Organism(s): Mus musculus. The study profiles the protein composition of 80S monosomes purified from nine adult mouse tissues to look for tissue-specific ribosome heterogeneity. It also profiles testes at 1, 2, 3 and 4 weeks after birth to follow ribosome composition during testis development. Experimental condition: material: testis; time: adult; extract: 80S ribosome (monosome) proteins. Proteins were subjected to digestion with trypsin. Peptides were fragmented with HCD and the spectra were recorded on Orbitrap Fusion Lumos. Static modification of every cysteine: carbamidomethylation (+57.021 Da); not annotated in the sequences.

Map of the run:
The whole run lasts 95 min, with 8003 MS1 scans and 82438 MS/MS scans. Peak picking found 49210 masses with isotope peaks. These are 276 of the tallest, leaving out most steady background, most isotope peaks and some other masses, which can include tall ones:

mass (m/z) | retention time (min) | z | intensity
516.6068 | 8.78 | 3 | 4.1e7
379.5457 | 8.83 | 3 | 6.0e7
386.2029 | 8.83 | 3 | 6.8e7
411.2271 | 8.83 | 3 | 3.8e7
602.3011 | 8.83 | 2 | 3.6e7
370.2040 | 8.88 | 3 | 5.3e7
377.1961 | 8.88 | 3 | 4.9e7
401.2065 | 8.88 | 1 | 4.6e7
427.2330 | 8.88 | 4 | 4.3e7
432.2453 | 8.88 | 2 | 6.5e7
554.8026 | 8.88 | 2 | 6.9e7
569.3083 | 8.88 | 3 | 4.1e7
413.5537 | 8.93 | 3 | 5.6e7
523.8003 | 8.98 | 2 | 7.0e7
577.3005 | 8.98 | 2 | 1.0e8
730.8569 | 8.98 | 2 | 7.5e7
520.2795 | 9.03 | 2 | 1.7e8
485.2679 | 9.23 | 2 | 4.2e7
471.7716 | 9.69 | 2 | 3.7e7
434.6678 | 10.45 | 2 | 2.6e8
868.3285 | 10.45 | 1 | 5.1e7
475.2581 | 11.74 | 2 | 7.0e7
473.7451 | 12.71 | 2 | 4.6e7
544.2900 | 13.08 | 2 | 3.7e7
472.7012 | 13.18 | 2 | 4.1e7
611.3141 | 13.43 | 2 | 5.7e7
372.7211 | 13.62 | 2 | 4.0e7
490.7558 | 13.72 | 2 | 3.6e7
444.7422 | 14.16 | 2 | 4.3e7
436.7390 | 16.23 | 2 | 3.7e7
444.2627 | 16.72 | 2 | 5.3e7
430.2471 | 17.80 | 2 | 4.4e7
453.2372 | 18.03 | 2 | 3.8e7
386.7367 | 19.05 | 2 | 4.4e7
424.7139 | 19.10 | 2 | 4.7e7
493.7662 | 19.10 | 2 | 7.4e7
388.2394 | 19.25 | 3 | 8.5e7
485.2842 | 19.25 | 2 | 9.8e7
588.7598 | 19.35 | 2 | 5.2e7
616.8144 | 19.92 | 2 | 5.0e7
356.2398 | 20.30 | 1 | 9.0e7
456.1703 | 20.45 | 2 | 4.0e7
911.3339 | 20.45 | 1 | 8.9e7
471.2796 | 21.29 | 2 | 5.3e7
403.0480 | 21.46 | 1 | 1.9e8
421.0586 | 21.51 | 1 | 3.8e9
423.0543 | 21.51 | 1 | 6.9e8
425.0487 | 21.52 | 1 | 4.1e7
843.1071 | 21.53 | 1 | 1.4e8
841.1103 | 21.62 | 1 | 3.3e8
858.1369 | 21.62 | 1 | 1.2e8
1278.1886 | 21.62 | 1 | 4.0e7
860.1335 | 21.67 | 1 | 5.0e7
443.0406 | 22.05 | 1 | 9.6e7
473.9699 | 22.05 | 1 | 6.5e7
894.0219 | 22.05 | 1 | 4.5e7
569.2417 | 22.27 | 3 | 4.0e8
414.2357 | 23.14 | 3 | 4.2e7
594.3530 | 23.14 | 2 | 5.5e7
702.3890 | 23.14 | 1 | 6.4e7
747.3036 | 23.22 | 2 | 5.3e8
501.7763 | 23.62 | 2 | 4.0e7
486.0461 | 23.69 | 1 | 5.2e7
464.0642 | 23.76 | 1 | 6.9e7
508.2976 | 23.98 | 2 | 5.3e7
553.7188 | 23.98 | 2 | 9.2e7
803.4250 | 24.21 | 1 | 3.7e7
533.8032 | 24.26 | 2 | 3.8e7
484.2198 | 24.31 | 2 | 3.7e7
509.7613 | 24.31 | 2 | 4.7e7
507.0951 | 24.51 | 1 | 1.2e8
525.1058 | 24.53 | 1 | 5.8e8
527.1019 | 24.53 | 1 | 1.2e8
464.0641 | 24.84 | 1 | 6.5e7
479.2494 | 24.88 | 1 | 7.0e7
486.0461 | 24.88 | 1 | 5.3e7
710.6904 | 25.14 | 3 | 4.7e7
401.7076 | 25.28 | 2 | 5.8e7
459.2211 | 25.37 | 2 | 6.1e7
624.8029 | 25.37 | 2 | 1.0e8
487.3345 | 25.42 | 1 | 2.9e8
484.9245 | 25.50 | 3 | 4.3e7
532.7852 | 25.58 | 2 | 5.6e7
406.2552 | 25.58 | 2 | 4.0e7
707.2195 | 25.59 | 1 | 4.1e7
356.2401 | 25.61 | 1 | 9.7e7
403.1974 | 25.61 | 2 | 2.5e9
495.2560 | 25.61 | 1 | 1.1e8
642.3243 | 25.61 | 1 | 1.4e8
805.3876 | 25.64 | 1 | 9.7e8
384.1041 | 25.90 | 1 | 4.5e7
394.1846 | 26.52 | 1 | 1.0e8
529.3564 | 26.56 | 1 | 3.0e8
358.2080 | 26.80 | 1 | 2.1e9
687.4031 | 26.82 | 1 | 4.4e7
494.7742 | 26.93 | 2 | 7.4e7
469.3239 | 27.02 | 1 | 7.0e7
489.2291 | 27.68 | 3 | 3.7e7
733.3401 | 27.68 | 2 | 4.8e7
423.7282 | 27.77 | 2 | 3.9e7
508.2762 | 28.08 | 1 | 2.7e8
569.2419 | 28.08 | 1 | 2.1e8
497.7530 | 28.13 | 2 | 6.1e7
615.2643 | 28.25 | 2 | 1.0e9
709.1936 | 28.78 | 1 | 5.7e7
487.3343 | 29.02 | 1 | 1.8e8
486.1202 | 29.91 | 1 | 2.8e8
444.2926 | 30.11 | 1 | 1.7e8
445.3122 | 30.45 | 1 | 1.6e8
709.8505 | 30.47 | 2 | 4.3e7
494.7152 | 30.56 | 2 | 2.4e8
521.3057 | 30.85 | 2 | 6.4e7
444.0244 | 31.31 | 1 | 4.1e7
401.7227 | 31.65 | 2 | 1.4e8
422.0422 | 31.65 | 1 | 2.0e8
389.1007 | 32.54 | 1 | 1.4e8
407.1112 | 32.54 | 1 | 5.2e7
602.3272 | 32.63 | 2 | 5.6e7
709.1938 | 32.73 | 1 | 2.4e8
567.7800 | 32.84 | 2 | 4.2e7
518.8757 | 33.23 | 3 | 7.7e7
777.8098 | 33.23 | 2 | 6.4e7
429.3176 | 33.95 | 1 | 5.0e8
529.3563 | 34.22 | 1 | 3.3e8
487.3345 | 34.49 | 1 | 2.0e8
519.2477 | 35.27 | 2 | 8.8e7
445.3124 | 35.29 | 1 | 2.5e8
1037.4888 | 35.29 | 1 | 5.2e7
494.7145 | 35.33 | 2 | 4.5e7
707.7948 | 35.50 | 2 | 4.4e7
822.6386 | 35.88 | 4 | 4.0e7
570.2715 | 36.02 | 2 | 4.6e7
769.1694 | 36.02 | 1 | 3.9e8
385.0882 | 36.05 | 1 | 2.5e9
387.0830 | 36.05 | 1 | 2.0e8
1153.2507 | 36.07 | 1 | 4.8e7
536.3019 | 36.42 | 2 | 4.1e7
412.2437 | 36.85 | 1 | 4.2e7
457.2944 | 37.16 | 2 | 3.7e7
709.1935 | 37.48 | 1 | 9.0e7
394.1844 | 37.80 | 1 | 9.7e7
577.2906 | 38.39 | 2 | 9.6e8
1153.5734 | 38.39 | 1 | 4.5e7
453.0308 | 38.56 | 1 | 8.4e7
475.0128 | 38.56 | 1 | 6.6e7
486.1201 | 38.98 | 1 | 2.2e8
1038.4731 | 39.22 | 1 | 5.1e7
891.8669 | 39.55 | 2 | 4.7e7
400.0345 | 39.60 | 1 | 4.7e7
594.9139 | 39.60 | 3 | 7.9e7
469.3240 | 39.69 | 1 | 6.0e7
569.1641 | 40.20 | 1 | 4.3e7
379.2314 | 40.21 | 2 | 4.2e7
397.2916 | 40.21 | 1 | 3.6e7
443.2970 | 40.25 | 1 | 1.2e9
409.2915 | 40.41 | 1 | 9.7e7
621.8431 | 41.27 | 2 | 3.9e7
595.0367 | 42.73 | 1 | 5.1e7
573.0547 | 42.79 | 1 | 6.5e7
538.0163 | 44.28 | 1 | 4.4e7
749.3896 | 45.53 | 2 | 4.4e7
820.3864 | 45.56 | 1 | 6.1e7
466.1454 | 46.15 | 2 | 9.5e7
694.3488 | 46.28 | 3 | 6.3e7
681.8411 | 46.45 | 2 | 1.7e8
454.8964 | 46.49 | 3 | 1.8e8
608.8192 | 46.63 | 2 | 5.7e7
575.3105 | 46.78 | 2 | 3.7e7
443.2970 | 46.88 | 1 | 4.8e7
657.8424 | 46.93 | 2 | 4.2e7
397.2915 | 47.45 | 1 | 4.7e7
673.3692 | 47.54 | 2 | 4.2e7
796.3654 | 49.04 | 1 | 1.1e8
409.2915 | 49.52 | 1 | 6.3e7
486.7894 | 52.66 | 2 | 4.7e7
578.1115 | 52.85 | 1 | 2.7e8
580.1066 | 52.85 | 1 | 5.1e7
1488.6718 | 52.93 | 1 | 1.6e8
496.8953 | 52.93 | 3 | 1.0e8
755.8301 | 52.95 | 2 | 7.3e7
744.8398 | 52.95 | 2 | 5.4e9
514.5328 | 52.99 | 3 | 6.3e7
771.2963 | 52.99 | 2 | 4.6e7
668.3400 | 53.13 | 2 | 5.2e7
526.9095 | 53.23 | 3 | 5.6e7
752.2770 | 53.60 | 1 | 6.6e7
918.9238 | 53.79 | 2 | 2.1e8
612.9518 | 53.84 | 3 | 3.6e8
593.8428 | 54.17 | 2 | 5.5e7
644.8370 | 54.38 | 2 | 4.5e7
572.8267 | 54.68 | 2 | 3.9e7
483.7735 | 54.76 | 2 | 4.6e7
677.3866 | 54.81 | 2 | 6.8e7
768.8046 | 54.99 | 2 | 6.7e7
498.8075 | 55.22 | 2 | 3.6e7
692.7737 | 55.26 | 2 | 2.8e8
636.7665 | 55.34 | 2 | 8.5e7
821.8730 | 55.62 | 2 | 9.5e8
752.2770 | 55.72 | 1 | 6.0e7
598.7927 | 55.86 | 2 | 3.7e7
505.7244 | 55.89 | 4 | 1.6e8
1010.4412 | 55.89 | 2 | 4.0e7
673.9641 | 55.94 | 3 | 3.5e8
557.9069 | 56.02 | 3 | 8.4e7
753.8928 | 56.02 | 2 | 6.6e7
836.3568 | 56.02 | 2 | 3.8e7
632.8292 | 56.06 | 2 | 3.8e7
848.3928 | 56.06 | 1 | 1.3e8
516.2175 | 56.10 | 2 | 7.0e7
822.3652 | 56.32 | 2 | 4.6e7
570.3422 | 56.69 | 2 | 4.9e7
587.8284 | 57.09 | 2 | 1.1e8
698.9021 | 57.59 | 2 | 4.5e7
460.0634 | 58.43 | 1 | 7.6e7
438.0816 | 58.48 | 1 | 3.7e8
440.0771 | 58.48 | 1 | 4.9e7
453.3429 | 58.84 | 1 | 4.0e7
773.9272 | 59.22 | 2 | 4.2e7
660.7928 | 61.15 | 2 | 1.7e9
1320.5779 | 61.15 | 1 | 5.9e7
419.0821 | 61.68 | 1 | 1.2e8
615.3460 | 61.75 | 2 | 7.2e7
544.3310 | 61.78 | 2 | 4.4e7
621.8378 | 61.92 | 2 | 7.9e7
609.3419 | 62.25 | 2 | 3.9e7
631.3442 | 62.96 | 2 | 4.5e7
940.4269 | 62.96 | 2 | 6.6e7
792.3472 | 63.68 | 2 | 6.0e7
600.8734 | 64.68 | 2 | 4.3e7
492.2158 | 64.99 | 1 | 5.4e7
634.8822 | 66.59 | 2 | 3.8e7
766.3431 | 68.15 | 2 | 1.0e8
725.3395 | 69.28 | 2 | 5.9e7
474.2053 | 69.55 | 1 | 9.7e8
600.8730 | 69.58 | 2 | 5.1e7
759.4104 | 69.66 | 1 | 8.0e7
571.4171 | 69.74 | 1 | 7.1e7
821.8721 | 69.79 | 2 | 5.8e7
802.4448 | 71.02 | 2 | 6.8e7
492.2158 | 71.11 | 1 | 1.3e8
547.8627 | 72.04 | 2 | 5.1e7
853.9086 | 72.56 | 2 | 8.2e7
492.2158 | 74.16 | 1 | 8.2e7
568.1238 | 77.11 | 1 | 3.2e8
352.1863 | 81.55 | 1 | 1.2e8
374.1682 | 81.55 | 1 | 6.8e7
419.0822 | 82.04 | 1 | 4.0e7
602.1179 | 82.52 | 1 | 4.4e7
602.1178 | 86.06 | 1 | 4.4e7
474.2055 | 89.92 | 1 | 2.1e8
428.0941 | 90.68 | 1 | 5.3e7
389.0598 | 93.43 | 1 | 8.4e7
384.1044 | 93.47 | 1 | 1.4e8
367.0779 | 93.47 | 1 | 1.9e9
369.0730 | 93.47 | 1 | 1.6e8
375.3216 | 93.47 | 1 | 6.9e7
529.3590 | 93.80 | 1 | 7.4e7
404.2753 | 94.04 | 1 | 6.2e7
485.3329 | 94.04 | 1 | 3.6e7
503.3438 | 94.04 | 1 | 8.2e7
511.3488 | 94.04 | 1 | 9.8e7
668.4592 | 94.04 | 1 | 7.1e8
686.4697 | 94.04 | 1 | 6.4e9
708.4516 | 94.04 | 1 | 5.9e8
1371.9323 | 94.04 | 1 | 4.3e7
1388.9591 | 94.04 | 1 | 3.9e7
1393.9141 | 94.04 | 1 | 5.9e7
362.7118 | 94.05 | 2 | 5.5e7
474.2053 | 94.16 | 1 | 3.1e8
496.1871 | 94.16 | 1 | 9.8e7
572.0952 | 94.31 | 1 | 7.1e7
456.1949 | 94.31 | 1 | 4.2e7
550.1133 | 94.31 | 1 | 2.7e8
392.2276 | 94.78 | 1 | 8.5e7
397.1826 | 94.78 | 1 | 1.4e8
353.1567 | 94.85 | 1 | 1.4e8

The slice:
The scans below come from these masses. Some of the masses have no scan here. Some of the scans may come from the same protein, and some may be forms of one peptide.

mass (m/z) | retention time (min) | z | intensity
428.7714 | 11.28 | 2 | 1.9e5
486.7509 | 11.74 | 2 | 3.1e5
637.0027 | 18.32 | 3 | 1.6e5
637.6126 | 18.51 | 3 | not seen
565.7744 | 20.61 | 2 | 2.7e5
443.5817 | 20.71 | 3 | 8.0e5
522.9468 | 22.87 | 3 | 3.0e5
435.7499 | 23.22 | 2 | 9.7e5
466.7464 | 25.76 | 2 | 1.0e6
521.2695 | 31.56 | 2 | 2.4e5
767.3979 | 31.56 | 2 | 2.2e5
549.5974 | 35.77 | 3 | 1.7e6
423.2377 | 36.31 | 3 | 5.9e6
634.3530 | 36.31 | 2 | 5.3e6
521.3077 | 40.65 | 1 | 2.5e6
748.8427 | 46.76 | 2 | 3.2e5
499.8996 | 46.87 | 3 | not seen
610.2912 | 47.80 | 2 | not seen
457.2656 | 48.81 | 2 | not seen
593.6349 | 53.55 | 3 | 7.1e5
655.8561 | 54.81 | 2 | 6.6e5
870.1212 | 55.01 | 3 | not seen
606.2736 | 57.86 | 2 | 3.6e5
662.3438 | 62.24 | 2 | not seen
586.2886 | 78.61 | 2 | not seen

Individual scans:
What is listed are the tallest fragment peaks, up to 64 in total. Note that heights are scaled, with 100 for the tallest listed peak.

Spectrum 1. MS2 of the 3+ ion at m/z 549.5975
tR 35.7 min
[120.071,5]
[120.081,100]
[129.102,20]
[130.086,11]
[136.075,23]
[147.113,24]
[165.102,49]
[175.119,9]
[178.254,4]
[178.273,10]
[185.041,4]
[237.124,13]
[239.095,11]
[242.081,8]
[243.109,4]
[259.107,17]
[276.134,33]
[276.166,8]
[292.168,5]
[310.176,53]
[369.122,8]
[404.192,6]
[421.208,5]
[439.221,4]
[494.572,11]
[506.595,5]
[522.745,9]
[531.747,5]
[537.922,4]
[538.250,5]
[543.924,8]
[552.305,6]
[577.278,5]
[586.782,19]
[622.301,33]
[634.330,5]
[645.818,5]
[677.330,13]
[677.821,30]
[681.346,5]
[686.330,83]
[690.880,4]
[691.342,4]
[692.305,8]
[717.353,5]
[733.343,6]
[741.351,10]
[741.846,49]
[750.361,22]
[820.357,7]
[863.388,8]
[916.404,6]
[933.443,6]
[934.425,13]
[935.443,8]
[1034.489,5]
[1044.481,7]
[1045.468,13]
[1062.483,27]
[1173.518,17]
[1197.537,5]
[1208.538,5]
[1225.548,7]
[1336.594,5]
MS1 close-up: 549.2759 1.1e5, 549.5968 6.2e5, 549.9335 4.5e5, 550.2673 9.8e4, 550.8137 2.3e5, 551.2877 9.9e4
Ion assignments: 147.113 y(1) +K, 310.176 y(2) +Y, 439.221 y(3) +E, 552.305 y(4) +I, 681.346 y(5) +E, 586.782 y(9)^2+, 622.301 y(10)^2+ +A, 686.330 y(11)^2+ +Q, 750.361 y(12)^2+ +Q, 276.134 b(2) +FQ, 404.192 b(3) +Q, 129.102 y(1)-18, 130.086 y(1)-17, 292.168 y(2)-18, 421.208 y(3)-18, 935.443 y(7)-17, 677.330 y(11)-18^2+, 677.821 y(11)-17^2+, 741.351 y(12)-18^2+, 259.107 b(2)-17, 543.924 precursor-17^3+, 120.081 imm(F), 136.075 imm(Y)
Putative peptide: FQQAGYRDEIEYK
Match confidence: 99%
Also possible: none in contention
Source protein: Meiosis-expressed gene 1 protein (Meig1, Q61845)

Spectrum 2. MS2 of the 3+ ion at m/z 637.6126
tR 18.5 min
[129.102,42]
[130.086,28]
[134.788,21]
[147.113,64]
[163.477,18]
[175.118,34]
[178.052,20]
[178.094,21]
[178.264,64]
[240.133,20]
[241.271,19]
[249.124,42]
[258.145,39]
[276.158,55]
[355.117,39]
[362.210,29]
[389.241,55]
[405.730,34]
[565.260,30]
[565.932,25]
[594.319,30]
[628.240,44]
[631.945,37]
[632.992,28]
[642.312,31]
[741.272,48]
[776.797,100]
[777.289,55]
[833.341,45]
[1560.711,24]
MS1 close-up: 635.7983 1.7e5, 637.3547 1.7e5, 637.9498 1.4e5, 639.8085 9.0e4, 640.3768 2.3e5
Ion assignments: 147.113 y(1) +K, 405.730 y(7)^2+, 642.312 y(11)^2+, 355.117 b(3) +CGH, 628.240 b(5) +LC, 741.272 b(12)^2+, 776.797 b(13)^2+ +A, 833.341 b(14)^2+ +L, 129.102 y(1)-18, 130.086 y(1)-17, 631.945 precursor-17^3+
Putative peptide: CGHLCPESCHDQALVK
Match confidence: 90%
Also possible: none in contention
Source protein: Nuclear transcription factor, X-box binding-like 1 (Nfxl1, E9Q8I7)

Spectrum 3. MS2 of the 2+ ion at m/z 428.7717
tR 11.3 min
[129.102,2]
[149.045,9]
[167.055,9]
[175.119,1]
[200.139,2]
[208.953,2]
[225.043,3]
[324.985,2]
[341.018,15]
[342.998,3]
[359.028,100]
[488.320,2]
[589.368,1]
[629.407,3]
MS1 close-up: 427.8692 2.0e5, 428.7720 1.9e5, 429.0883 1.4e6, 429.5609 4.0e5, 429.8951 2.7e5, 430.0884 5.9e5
Ion assignments: 175.119 y(1) +R, 200.139 b(2) +KA
Putative peptide: KAAANIIR
Match confidence: 90%
Also possible: none in contention
Source protein: Ras-specific guanine nucleotide-releasing factor 1 (Rasgrf1, P27671)

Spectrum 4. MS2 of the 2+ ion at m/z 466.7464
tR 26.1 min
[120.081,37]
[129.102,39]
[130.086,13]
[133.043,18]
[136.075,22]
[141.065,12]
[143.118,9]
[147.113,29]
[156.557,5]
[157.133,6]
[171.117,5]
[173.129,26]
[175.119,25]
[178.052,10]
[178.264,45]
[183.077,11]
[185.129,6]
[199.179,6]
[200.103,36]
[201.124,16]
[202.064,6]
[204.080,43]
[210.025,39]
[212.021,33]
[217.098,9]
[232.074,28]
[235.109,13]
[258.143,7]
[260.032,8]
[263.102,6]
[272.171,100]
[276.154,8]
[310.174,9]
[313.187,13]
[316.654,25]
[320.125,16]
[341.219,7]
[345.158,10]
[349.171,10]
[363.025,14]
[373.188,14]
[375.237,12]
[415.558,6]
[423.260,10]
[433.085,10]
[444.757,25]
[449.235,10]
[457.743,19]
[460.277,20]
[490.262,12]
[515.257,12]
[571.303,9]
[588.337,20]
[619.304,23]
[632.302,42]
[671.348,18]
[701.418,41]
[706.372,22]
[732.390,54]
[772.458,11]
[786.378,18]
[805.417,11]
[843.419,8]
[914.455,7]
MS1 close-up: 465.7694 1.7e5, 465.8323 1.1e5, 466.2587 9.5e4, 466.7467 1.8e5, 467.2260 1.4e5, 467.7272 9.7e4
Ion assignments: 147.113 y(1) +K, 276.154 y(2) +E, 460.277 y(4) +AL, 588.337 y(5) +Q, 701.418 y(6) +I, 772.458 y(7) +A, 232.074 b(2) +CA, 345.158 b(3) +I, 786.378 b(7), 129.102 y(1)-18, 130.086 y(1)-17, 258.143 y(2)-18, 571.303 y(5)-17, 133.043 a(1), 204.080 a(2), 457.743 precursor-18^2+, 313.187 int(AIQ)
Putative peptide: CAIQALEK
Match confidence: 99%
Also possible: none in contention
Source protein: a variant or close relative of Dynein light chain 1, cytoplasmic (Dynll1, P63168)

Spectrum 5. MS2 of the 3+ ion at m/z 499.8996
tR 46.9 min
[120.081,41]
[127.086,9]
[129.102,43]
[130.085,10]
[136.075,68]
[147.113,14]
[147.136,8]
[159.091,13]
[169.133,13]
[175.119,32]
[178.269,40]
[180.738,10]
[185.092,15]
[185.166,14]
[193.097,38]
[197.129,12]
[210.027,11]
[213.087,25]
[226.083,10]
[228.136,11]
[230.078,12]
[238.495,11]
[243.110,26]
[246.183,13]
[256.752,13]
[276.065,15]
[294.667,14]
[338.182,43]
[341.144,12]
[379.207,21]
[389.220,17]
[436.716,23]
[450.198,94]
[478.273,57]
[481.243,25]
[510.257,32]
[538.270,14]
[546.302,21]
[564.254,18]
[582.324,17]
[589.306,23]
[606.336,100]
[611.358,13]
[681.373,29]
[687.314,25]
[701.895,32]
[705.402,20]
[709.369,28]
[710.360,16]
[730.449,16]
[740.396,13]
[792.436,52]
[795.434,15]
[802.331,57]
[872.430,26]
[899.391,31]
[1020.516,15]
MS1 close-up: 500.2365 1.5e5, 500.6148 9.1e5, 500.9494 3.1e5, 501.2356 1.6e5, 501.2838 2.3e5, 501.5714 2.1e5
Ion assignments: 175.119 y(1) +R, 546.302 y(4) +NKE, 709.369 y(5) +Y, 872.430 y(6) +Y, 436.716 y(6)^2+, 510.257 y(7)^2+ +F, 230.078 b(2) +DN, 120.081 imm(F), 136.075 imm(Y)
Putative peptide: DNTFFYYNKER via the M+1 peak
Match confidence: 99%
Also possible: none in contention
Source protein: Meiosis-expressed gene 1 protein (Meig1, Q61845)

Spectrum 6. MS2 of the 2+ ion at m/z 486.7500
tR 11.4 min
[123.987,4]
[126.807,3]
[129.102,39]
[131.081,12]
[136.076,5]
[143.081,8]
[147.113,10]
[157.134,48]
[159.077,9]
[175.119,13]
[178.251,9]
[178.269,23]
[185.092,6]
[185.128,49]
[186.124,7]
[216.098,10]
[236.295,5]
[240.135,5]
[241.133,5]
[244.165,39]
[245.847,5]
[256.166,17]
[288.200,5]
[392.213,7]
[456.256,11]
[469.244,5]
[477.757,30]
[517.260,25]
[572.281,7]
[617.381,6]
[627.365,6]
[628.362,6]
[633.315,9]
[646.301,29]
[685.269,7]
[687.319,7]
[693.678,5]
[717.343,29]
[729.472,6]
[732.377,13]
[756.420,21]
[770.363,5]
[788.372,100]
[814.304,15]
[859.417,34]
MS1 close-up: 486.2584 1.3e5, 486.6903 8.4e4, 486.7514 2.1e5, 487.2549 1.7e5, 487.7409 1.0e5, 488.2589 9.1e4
Ion assignments: 147.113 y(1) +K, 244.165 y(2) +P, 517.260 y(5) +GSE, 646.301 y(6) +E, 717.343 y(7) +A, 788.372 y(8) +A, 859.417 y(9) +A, 185.128 b(2) +LA, 256.166 b(3) +A, 129.102 y(1)-18, 770.363 y(8)-18, 157.134 a(2), 143.081 int(AA)
Putative peptide: LAAAEGSEPK
Match confidence: 90%
Also possible: none in contention
Source protein: Protein phosphatase inhibitor 2 (Ppp1r2, Q9DCL8)

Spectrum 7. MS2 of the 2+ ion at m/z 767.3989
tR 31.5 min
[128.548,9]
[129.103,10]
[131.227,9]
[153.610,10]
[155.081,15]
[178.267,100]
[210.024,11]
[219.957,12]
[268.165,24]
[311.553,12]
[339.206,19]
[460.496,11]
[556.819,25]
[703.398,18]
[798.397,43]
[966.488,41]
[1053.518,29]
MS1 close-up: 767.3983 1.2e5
Ion assignments: 798.397 y(7), 966.488 y(9) +PA, 1053.518 y(10) +S, 155.081 b(2) +PG, 268.165 b(3) +L, 339.206 b(4) +A, 129.103 y(1)-18
Putative peptide: PGLAAASPAPPEAQEK
Match confidence: 90%
Also possible: none in contention
Source protein: Cytochrome c oxidase copper chaperone (Cox17, P56394)

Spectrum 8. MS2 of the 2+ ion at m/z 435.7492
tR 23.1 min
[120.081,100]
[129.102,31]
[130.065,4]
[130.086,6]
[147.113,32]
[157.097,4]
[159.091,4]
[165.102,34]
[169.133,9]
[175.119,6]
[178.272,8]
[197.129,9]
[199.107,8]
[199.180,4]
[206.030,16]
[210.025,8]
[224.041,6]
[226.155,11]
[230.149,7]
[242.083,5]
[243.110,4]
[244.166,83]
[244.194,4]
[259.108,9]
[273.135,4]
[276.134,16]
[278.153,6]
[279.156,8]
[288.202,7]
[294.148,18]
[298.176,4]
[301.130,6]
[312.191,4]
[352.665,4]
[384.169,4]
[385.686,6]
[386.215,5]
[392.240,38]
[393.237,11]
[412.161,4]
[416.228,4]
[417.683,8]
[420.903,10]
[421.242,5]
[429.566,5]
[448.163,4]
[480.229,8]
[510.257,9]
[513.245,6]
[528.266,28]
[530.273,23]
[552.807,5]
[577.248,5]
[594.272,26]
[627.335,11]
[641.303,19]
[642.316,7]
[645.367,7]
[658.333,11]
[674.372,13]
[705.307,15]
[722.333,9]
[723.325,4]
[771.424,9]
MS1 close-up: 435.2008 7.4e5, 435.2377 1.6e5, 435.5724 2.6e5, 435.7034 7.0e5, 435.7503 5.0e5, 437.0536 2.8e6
Ion assignments: 147.113 y(1) +K, 244.166 y(2) +P, 674.372 y(6), 771.424 y(7) +P, 386.215 y(7)^2+, 197.129 b(2) +VP, 298.176 b(3) +T, 627.335 b(6) +ITD, 129.102 y(1)-18, 130.086 y(1)-17, 226.155 y(2)-18, 169.133 a(2), 312.191 int(PTI), 528.266 int(PTITD)
Putative peptide: VPTITDPK
Match confidence: 98%
Also possible: none in contention
Source protein: GLIPR1-like protein 1 (Glipr1l1, Q9DAG6)

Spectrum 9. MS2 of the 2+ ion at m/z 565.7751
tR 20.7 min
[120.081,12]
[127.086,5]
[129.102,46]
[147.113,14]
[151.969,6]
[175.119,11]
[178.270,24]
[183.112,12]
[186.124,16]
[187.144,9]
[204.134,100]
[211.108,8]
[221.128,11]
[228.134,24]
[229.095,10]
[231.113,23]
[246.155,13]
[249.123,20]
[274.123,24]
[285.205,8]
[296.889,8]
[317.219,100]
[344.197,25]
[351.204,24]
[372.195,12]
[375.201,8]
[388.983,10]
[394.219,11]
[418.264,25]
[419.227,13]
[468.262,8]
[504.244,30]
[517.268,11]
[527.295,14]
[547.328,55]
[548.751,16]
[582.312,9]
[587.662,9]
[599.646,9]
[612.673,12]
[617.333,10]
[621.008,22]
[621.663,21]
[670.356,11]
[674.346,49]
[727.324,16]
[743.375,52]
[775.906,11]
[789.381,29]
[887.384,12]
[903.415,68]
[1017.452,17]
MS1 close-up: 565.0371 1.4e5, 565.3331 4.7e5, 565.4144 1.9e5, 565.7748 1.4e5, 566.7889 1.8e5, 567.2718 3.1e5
Ion assignments: 175.119 y(1) +R, 246.155 y(2) +A, 375.201 y(3) +E, 504.244 y(4) +E, 617.333 y(5) +L, 674.346 y(6) +G, 789.381 y(7) +D, 903.415 y(8) +N, 1017.452 y(9) +N, 228.134 b(2) +LN, 211.108 b(2)-17
Putative peptide: LNNDGLEEAR
Match confidence: 99%
Also possible: none in contention
Source protein: Bisphosphoglycerate mutase (Bpgm, P15327)

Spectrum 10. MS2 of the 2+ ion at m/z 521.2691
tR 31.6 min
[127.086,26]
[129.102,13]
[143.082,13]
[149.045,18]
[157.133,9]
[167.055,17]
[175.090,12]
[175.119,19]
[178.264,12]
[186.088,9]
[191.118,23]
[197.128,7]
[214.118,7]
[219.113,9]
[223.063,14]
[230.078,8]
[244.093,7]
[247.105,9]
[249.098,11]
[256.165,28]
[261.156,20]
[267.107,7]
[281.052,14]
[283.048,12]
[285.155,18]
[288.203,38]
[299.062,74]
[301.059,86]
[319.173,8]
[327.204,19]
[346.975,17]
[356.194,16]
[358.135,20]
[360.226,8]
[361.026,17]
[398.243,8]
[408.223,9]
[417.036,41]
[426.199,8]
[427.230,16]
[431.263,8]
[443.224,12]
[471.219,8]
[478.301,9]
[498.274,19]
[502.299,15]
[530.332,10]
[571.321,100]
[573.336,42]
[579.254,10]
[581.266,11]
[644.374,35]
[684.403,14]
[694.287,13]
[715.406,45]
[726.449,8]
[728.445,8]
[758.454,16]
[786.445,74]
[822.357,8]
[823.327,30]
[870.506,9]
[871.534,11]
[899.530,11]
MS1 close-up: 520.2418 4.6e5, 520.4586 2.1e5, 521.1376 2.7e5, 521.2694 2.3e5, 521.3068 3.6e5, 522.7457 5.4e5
Ion assignments: 175.119 y(1) +R, 288.203 y(2) +I, 571.321 y(5) +PAD, 684.403 y(6) +I, 230.078 b(3) +GGD, 358.135 b(4) +Q, 471.219 b(5) +I, 443.224 a(5)
Putative peptide: GGDQIPADIR
Match confidence: 99%
Also possible: none in contention
Source protein: Sodium/potassium-transporting ATPase subunit alpha-4 (Atp1a4, Q9WV27) (or a close relative)
Likely co-fragmented peptide: AAIAAAAAAAAAK/2 at m/z 521.31, with 143.082 b(2), 256.165 b(3), 327.204 b(4), 360.226 y(4), 431.263 y(5), 502.299 y(6), 573.336 y(7), 644.374 y(8), 715.406 y(9), 786.445 y(10), 899.530 y(11)

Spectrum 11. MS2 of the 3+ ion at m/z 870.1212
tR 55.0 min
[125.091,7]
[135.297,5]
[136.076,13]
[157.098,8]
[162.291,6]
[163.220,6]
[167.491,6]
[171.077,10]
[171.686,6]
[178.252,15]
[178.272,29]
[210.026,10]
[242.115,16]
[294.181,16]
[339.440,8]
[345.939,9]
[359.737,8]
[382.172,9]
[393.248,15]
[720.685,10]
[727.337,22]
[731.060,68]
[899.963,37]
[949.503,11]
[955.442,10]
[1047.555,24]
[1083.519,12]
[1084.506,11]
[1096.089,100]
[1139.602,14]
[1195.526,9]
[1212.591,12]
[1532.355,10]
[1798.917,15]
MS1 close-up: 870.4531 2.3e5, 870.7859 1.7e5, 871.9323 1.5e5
Ion assignments: 1798.917 y(16), 899.963 y(16)^2+, 949.503 y(17)^2+ +V, 1047.555 y(19)^2+ +PV, 1096.089 y(20)^2+ +P, 1139.602 y(21)^2+ +S, 171.077 b(2)-18, 242.115 b(3)-18, 294.181 int(PPV), 393.248 int(PPVV)
Putative peptide: TSAASPPVVPSAEQSRPIVEEELSK
Match confidence: 60%
Also possible: none in contention
Source protein: a variant or close relative of Protein phosphatase inhibitor 2 (Ppp1r2, Q9DCL8), if the peptide is right

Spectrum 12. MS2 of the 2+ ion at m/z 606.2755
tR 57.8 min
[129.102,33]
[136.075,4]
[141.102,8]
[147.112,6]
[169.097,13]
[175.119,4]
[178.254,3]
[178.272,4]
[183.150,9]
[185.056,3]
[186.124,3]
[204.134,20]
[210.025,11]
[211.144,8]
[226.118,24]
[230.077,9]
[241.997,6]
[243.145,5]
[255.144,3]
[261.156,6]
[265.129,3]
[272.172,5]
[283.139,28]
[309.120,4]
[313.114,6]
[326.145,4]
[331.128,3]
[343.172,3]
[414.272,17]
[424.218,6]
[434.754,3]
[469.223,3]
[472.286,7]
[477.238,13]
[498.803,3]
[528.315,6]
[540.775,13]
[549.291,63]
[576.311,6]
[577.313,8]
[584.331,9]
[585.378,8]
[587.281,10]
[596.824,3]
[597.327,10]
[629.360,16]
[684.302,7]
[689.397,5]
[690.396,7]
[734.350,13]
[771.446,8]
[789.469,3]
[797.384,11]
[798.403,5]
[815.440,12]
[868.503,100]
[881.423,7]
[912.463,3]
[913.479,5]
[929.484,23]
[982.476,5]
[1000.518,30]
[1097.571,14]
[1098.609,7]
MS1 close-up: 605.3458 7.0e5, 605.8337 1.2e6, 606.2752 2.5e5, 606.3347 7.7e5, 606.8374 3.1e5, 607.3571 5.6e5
Ion assignments: 147.112 y(1) +K, 261.156 y(2) +N, 424.218 y(3) +Y, 587.281 y(4) +Y, 734.350 y(5) +F, 881.423 y(6) +F, 982.476 y(7) +T, 230.077 b(2) +DN, 331.128 b(3) +T, 129.102 y(1)-18, 243.145 y(2)-18, 313.114 b(3)-18, 136.075 imm(Y)
Putative peptide: DNTFFYYNK
Match confidence: 90%
Also possible: none in contention
Source protein: Meiosis-expressed gene 1 protein (Meig1, Q61845)
Likely co-fragmented peptide: IPANWTNPLGK/2 at m/z 605.83, with 204.134 y(2), 211.144 b(2), 414.272 y(4), 528.315 y(5), 629.360 y(6), 815.440 y(7), 929.484 y(8), 1000.518 y(9), 1097.571 y(10)

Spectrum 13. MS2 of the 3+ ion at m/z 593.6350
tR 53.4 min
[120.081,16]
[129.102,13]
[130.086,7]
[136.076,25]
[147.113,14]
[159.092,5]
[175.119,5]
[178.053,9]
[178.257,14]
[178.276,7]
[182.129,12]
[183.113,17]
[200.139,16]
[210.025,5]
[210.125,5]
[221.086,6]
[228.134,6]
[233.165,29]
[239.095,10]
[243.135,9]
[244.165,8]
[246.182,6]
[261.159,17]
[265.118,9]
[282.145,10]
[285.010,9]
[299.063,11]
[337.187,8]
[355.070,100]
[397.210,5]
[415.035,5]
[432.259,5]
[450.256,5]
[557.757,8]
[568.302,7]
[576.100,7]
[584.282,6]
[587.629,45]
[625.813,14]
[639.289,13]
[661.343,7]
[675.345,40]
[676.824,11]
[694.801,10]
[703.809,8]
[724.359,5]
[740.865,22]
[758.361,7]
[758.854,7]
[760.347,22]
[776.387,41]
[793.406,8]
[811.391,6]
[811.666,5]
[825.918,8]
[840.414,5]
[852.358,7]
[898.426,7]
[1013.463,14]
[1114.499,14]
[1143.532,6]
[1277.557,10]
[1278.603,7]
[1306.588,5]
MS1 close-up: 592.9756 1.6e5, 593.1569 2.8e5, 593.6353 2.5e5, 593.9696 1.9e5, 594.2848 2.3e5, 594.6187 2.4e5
Ion assignments: 147.113 y(1) +K, 246.182 y(2) +V, 793.406 y(7), 397.210 y(7)^2+, 568.302 y(9)^2+ +RW, 625.813 y(10)^2+ +D, 675.345 y(11)^2+ +V, 740.865 y(12)^2+ +M, 776.387 y(13)^2+ +A, 825.918 y(14)^2+ +V, 228.134 b(2) +QV, 129.102 y(1)-18, 130.086 y(1)-17, 210.125 b(2)-18, 282.145 b(3)-17, 676.824 b(12)-18^2+, 758.361 b(13)-18^2+, 758.854 b(13)-17^2+, 200.139 a(2), 587.629 precursor-18^3+, 136.076 imm(Y), 159.092 imm(W)
Putative peptide: QVAMVDRWPETGYVK
Match confidence: 99%
Also possible: none in contention
Source protein: Meiosis-expressed gene 1 protein (Meig1, Q61845)

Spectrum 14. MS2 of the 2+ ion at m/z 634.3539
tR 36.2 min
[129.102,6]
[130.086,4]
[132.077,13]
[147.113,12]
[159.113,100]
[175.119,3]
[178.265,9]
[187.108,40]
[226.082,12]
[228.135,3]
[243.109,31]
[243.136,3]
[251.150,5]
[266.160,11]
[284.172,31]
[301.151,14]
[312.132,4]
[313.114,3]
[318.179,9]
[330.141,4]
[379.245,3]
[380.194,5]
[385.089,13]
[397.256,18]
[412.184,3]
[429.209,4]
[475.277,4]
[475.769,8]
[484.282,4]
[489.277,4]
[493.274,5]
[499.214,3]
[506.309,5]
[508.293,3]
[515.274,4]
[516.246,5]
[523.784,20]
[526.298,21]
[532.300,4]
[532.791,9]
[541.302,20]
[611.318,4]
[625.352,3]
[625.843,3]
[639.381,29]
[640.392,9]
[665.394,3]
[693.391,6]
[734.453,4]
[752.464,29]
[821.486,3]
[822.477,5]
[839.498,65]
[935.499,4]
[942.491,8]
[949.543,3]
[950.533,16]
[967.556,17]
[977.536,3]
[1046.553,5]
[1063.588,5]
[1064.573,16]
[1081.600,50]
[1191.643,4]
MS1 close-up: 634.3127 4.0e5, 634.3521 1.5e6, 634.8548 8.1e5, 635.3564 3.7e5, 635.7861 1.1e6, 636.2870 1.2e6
Ion assignments: 147.113 y(1) +K, 284.172 y(2) +H, 397.256 y(3) +L, 526.298 y(4) +E, 639.381 y(5) +L, 752.464 y(6) +L, 839.498 y(7) +S, 967.556 y(8) +Q, 484.282 y(8)^2+, 1081.600 y(9) +N, 541.302 y(9)^2+, 187.108 b(2) +SV, 301.151 b(3) +N, 429.209 b(4) +Q, 516.246 b(5) +S, 129.102 y(1)-18, 130.086 y(1)-17, 266.160 y(2)-18, 379.245 y(3)-18, 508.293 y(4)-18, 734.453 y(6)-18, 821.486 y(7)-18, 822.477 y(7)-17, 949.543 y(8)-18, 950.533 y(8)-17, 475.277 y(8)-18^2+, 475.769 y(8)-17^2+, 1063.588 y(9)-18, 1064.573 y(9)-17, 532.300 y(9)-18^2+, 532.791 y(9)-17^2+, 412.184 b(4)-17, 499.214 b(5)-17, 611.318 b(6)-18, 159.113 a(2), 625.352 precursor-18^2+, 625.843 precursor-17^2+, 243.109 int(NQ), 243.136 int(LE), 251.150 int(LH), 312.132 int(NQS-18), 330.141 int(NQS), 380.194 int(ELH), 493.274 int(LELH)
Putative peptide: SVNQSLLELHK
Match confidence: 99%
Also possible: none in contention
Source protein: Ferritin heavy chain (Fth1, P09528)

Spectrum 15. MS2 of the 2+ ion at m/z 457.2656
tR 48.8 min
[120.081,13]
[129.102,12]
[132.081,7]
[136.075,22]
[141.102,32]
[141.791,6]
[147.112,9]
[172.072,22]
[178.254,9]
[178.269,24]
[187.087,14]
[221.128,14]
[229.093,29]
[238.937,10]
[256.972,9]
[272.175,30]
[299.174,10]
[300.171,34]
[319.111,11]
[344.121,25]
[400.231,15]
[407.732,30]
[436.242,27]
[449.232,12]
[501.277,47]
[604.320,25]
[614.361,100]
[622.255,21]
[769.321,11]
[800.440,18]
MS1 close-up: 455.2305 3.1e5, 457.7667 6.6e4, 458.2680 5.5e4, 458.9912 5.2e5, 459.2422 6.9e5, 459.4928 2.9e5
Ion assignments: 272.175 y(2) +PR, 400.231 y(4) +AG, 501.277 y(5) +T, 614.361 y(6) +I, 800.440 y(7) +W, 300.171 b(2) +LW, 299.174 y(6)-17^2+
Putative peptide: LWITAGPR
Match confidence: 99%
Also possible: none in contention
Source protein: Intraflagellar transport protein 52 homolog (Ift52, Q62559)

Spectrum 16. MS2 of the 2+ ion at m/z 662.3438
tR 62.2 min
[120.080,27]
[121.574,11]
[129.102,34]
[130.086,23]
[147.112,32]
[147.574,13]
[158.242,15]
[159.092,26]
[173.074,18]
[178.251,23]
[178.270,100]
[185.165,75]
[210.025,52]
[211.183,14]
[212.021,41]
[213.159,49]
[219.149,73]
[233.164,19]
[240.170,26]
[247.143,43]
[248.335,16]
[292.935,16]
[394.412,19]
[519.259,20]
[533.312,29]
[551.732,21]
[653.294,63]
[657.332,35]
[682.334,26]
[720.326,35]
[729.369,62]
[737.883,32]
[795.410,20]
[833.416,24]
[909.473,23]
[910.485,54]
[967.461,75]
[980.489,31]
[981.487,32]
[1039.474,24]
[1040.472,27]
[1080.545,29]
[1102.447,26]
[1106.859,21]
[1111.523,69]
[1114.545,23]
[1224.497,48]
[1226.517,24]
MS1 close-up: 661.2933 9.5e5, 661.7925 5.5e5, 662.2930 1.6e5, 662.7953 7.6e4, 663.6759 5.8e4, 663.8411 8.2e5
Ion assignments: 147.112 y(1) +K, 720.326 y(6), 833.416 y(7) +I, 980.489 y(8) +F, 1111.523 y(9) +M, 213.159 b(2) +VL, 129.102 y(1)-18, 130.086 y(1)-17, 185.165 a(2), 120.080 imm(F), 981.487 y(8) 13C
Putative peptide: VLMFINEQMAK
Match confidence: 99%
Also possible: none in contention
Source protein: Testis expressed 13B (Tex13b, Q99MW5)

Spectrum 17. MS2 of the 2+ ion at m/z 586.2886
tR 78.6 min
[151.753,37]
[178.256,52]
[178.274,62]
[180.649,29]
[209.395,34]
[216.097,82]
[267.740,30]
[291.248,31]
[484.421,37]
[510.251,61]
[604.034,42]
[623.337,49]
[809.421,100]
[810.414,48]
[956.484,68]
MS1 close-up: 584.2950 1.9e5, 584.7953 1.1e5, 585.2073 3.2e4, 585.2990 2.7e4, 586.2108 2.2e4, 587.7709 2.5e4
Ion assignments: 510.251 y(4), 623.337 y(5) +I, 809.421 y(6) +W, 956.484 y(7) +F, 216.097 b(2) +TN
Putative peptide: TNFWIGMFR
Match confidence: 99%
Also possible: none in contention
Source protein: Macrophage mannose receptor 1 (Mrc1, Q61830)

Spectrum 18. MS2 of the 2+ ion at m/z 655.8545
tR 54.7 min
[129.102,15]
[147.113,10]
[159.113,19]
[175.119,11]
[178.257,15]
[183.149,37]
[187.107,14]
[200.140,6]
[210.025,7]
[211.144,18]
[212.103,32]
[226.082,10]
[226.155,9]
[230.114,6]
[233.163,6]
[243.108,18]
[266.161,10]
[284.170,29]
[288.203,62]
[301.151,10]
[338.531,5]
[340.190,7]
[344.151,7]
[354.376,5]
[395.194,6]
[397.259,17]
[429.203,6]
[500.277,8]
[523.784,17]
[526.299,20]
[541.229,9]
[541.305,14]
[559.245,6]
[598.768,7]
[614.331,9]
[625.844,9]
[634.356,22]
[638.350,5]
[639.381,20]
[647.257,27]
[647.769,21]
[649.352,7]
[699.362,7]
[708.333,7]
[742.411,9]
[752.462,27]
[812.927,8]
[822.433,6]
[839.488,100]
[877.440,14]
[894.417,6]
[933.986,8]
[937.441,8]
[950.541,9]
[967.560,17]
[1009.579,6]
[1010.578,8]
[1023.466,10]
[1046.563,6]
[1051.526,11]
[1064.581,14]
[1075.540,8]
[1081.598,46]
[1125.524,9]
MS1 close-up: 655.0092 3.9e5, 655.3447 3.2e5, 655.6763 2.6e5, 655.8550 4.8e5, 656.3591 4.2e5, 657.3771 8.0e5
Relative to scan 14, this peptide measures about 43.00 Da heavier. The peaks in common include that scan's y(3), y(4), y(5), y(6), y(7), y(8), y(9) and y(9)^2+. Shifted by that mass: that scan's b(2) to 230.114, b(3) to 344.151, b(5) to 559.245.
Ion assignments: 147.113 y(1) +K, 284.170 y(2) +H, 397.259 y(3) +L, 526.299 y(4) +E, 639.381 y(5) +L, 752.462 y(6) +L, 839.488 y(7) +S, 967.560 y(8) +Q, 1081.598 y(9) +N, 541.305 y(9)^2+, 230.114 b(2) +[+43.0058]-SV, 344.151 b(3) +N, 559.245 b(5) +QS, 129.102 y(1)-18, 266.161 y(2)-18, 950.541 y(8)-17, 1064.581 y(9)-17, 212.103 b(2)-18, 541.229 b(5)-18, 243.108 int(NQ)
Putative peptide: [+43.0058]-SVNQSLLELHK
Match confidence: 85%
Also possible: none in contention
Source protein: Ferritin heavy chain (Fth1, P09528)

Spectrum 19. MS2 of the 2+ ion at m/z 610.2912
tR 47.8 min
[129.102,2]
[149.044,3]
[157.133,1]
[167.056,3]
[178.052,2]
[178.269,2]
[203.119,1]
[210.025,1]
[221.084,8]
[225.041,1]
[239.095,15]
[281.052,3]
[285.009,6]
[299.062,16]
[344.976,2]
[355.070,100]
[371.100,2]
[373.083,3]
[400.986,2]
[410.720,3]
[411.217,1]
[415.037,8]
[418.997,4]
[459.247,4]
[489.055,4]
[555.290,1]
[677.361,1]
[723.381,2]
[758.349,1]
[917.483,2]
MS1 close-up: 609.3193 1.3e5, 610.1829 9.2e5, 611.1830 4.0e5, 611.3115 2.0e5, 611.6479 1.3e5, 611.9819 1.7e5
Ion assignments: 555.290 y(5), 723.381 y(7) +PA, 410.720 y(8)^2+ +P, 917.483 y(9) +P, 459.247 y(9)^2+
Putative peptide: [+42.0106]-MEPPPAPGPER
Match confidence: 90%
Also possible: none in contention
Source protein: Lipid droplet-regulating VLDL assembly factor AUP1 (Aup1, P70295)

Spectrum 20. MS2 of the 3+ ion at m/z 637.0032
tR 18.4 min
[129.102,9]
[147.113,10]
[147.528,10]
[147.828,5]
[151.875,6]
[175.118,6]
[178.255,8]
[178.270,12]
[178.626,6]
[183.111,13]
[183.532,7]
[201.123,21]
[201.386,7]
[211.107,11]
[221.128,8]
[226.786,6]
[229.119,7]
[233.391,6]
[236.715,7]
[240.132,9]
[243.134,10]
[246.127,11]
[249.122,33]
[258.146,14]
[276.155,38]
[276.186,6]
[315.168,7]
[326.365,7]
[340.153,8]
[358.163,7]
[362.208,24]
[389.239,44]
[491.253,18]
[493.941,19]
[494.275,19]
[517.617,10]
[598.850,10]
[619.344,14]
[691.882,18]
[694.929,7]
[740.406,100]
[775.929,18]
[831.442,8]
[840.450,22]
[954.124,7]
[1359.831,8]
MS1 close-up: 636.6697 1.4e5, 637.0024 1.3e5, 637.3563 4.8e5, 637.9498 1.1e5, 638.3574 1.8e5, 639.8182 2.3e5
Ion assignments: 175.118 y(1) +R, 598.850 y(10)^2+, 691.882 y(12)^2+ +GE, 740.406 y(13)^2+ +P, 775.929 y(14)^2+ +A, 840.450 y(15)^2+ +E, 229.119 b(2) +EV, 358.163 b(3) +E, 831.442 y(15)-18^2+, 211.107 b(2)-18, 340.153 b(3)-18, 201.123 a(2)
Putative peptide: EVEAPGELNQKPRPSTR via the M+1 peak
Match confidence: 90%
Also possible: none in contention
Source protein: Sodium/potassium-transporting ATPase subunit alpha-4 (Atp1a4, Q9WV27)

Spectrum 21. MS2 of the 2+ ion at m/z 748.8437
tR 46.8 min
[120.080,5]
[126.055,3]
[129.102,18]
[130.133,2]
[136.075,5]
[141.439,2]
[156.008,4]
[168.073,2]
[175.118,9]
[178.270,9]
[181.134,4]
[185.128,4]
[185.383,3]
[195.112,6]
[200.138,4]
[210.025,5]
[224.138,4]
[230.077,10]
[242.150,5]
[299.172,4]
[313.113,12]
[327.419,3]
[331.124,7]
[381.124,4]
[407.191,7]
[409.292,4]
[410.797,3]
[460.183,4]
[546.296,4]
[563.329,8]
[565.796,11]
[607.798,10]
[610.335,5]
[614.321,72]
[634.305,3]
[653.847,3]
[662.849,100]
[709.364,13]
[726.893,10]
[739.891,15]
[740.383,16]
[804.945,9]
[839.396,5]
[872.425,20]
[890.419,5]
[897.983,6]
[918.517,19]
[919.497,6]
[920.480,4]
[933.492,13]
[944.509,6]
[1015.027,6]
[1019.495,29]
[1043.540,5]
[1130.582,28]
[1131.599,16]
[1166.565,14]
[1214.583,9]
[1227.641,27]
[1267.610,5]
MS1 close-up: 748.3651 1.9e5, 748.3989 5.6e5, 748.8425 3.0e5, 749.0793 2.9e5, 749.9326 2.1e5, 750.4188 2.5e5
Relative to scan 12, this peptide measures about 285.14 Da heavier. Recurring here: scan 12's b(2) and b(3). Shifted by that mass: that scan's y(2) to 546.296 (y(4) here), y(3) to 709.364 (y(5) here), y(4) to 872.425 (y(6) here), y(5) to 1019.495 (y(7) here), y(6) to 1166.565 (y(8) here).
Ion assignments: 175.118 y(1) +R, 546.296 y(4) +NKE, 709.364 y(5) +Y, 872.425 y(6) +Y, 1019.495 y(7) +F, 1166.565 y(8) +F, 1267.610 y(9) +T, 634.305 y(9)^2+, 230.077 b(2) +DN, 331.124 b(3) +T, 313.113 b(3)-18, 460.183 b(4)-18, 120.080 imm(F), 136.075 imm(Y)
Putative peptide: DNTFFYYNKER
Match confidence: 99%
Also possible: none in contention
Source protein: Meiosis-expressed gene 1 protein (Meig1, Q61845)

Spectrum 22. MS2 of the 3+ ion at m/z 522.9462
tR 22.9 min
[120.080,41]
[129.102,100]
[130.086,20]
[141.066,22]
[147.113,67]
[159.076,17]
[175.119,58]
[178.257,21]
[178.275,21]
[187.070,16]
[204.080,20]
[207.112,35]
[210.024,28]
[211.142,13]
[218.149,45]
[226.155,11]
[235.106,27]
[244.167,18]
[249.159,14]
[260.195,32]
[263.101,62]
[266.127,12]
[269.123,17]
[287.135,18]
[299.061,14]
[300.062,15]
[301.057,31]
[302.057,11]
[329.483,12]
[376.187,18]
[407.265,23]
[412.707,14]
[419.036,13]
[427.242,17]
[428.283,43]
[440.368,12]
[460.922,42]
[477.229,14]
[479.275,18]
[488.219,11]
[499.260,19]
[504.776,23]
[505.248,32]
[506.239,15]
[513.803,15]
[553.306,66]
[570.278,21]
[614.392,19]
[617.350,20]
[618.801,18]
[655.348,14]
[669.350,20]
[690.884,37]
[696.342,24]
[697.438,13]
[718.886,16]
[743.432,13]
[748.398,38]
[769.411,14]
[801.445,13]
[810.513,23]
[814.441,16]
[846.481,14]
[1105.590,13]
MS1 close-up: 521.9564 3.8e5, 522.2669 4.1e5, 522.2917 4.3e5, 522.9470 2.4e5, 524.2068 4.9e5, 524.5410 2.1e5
Ion assignments: 147.113 y(1) +K, 218.149 y(2) +A, 428.283 y(4) +PI, 614.392 y(6) +SV, 743.432 y(7) +E, 504.776 y(9)^2+ +HQ, 1105.590 y(10) +P, 553.306 y(10)^2+, 617.350 y(11)^2+ +K, 690.884 y(12)^2+ +F, 460.922 y(12)^3+, 748.398 y(13)^2+ +D, 187.070 b(2) +AD, 696.342 b(6), 412.707 b(7)^2+ +Q, 477.229 b(8)^2+ +E, 570.278 b(10)^2+ +SV, 618.801 b(11)^2+ +P, 129.102 y(1)-18, 130.086 y(1)-17, 427.242 y(8)-18^2+, 159.076 a(2), 120.080 imm(F)
Putative peptide: ADFKPHQESVPIAK
Match confidence: 99%
Also possible: none in contention
Source protein: Sodium/potassium-transporting ATPase subunit alpha-4 (Atp1a4, Q9WV27)

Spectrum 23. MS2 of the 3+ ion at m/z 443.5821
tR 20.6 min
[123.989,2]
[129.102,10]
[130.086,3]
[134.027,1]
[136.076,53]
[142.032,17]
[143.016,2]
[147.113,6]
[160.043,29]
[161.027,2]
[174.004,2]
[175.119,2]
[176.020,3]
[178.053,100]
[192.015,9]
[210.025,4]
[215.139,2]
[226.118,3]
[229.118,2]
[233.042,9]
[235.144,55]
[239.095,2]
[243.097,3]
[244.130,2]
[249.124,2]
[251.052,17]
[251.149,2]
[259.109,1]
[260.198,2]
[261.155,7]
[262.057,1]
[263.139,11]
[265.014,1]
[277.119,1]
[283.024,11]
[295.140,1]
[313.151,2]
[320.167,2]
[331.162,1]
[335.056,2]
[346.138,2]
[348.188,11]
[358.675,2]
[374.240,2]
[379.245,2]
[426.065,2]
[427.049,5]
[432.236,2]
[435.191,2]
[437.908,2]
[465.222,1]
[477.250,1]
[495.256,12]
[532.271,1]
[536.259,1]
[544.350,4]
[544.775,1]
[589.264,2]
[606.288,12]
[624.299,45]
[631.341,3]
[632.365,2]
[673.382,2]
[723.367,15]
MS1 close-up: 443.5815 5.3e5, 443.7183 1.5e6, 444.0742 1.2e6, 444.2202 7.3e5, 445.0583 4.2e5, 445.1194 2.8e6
Ion assignments: 147.113 y(1) +K, 260.198 y(2) +I, 374.240 y(3) +N, 544.350 y(5) +GL, 673.382 y(6) +E, 379.245 b(3) +KLH, 129.102 y(1)-18, 130.086 y(1)-17, 320.167 b(5)-17^2+, 437.908 precursor-17^3+, 136.076 imm(Y)
Putative peptide: KLHYNEGLNIK
Match confidence: 90%
Also possible: none in contention
Source protein: Protein phosphatase inhibitor 2 (Ppp1r2, Q9DCL8)

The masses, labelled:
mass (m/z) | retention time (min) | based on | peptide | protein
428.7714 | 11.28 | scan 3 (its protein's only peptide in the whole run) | KAAANIIR | Rasgrf1 (rests on one peptide)
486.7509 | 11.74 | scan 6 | LAAAEGSEPK | Ppp1r2
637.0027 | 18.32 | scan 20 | EVEAPGELNQKPRPSTR via the M+1 peak | Atp1a4
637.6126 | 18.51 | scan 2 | CGHLCPESCHDQALVK | Nfxl1
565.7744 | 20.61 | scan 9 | LNNDGLEEAR | Bpgm
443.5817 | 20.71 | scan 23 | KLHYNEGLNIK | Ppp1r2
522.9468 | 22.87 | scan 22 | ADFKPHQESVPIAK | Atp1a4
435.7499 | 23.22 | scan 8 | VPTITDPK | Glipr1l1
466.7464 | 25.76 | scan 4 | CAIQALEK | a variant or close relative of Dynll1
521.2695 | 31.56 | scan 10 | GGDQIPADIR | Atp1a4 (or a close relative)
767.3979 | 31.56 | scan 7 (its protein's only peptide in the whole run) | PGLAAASPAPPEAQEK | Cox17 (rests on one peptide)
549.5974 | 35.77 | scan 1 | FQQAGYRDEIEYK | Meig1
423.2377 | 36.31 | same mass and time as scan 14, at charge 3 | SVNQSLLELHK | Fth1
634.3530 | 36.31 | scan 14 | SVNQSLLELHK | Fth1
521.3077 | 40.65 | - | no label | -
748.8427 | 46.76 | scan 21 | DNTFFYYNKER | Meig1
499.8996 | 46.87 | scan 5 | DNTFFYYNKER via the M+1 peak | Meig1
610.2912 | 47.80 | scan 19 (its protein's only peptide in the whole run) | [+42.0106]-MEPPPAPGPER | Aup1 (rests on one peptide)
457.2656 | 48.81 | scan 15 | LWITAGPR | Ift52
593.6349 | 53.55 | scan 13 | QVAMVDRWPETGYVK | Meig1
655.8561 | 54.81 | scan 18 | [+43.0058]-SVNQSLLELHK | Fth1
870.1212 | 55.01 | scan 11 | TSAASPPVVPSAEQSRPIVEEELSK (uncertain) | a variant or close relative of Ppp1r2, if the peptide is right
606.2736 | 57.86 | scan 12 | DNTFFYYNK | Meig1
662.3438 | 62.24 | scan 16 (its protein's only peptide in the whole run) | VLMFINEQMAK | Tex13b (rests on one peptide)
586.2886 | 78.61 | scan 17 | TNFWIGMFR | Mrc1

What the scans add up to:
- Scans 1, 5, 12, 13 and 21: 4 peptides of Meiosis-expressed gene 1 protein (Meig1, Q61845). These scans cover residues 27-39, 43-57 and 63-73 of its 88 residues.
- Scans 6 and 23: 2 peptides of Protein phosphatase inhibitor 2 (Ppp1r2, Q9DCL8). These scans cover residues 105-114 and 146-156 of its 206 residues. Scan 11 may belong here too.
- Scans 10, 20 and 22: 3 peptides of Sodium/potassium-transporting ATPase subunit alpha-4 (Atp1a4, Q9WV27). These scans cover residues 8-24, 205-214 and 442-455 of its 1032 residues. 1 of the peptides could also come from a close relative.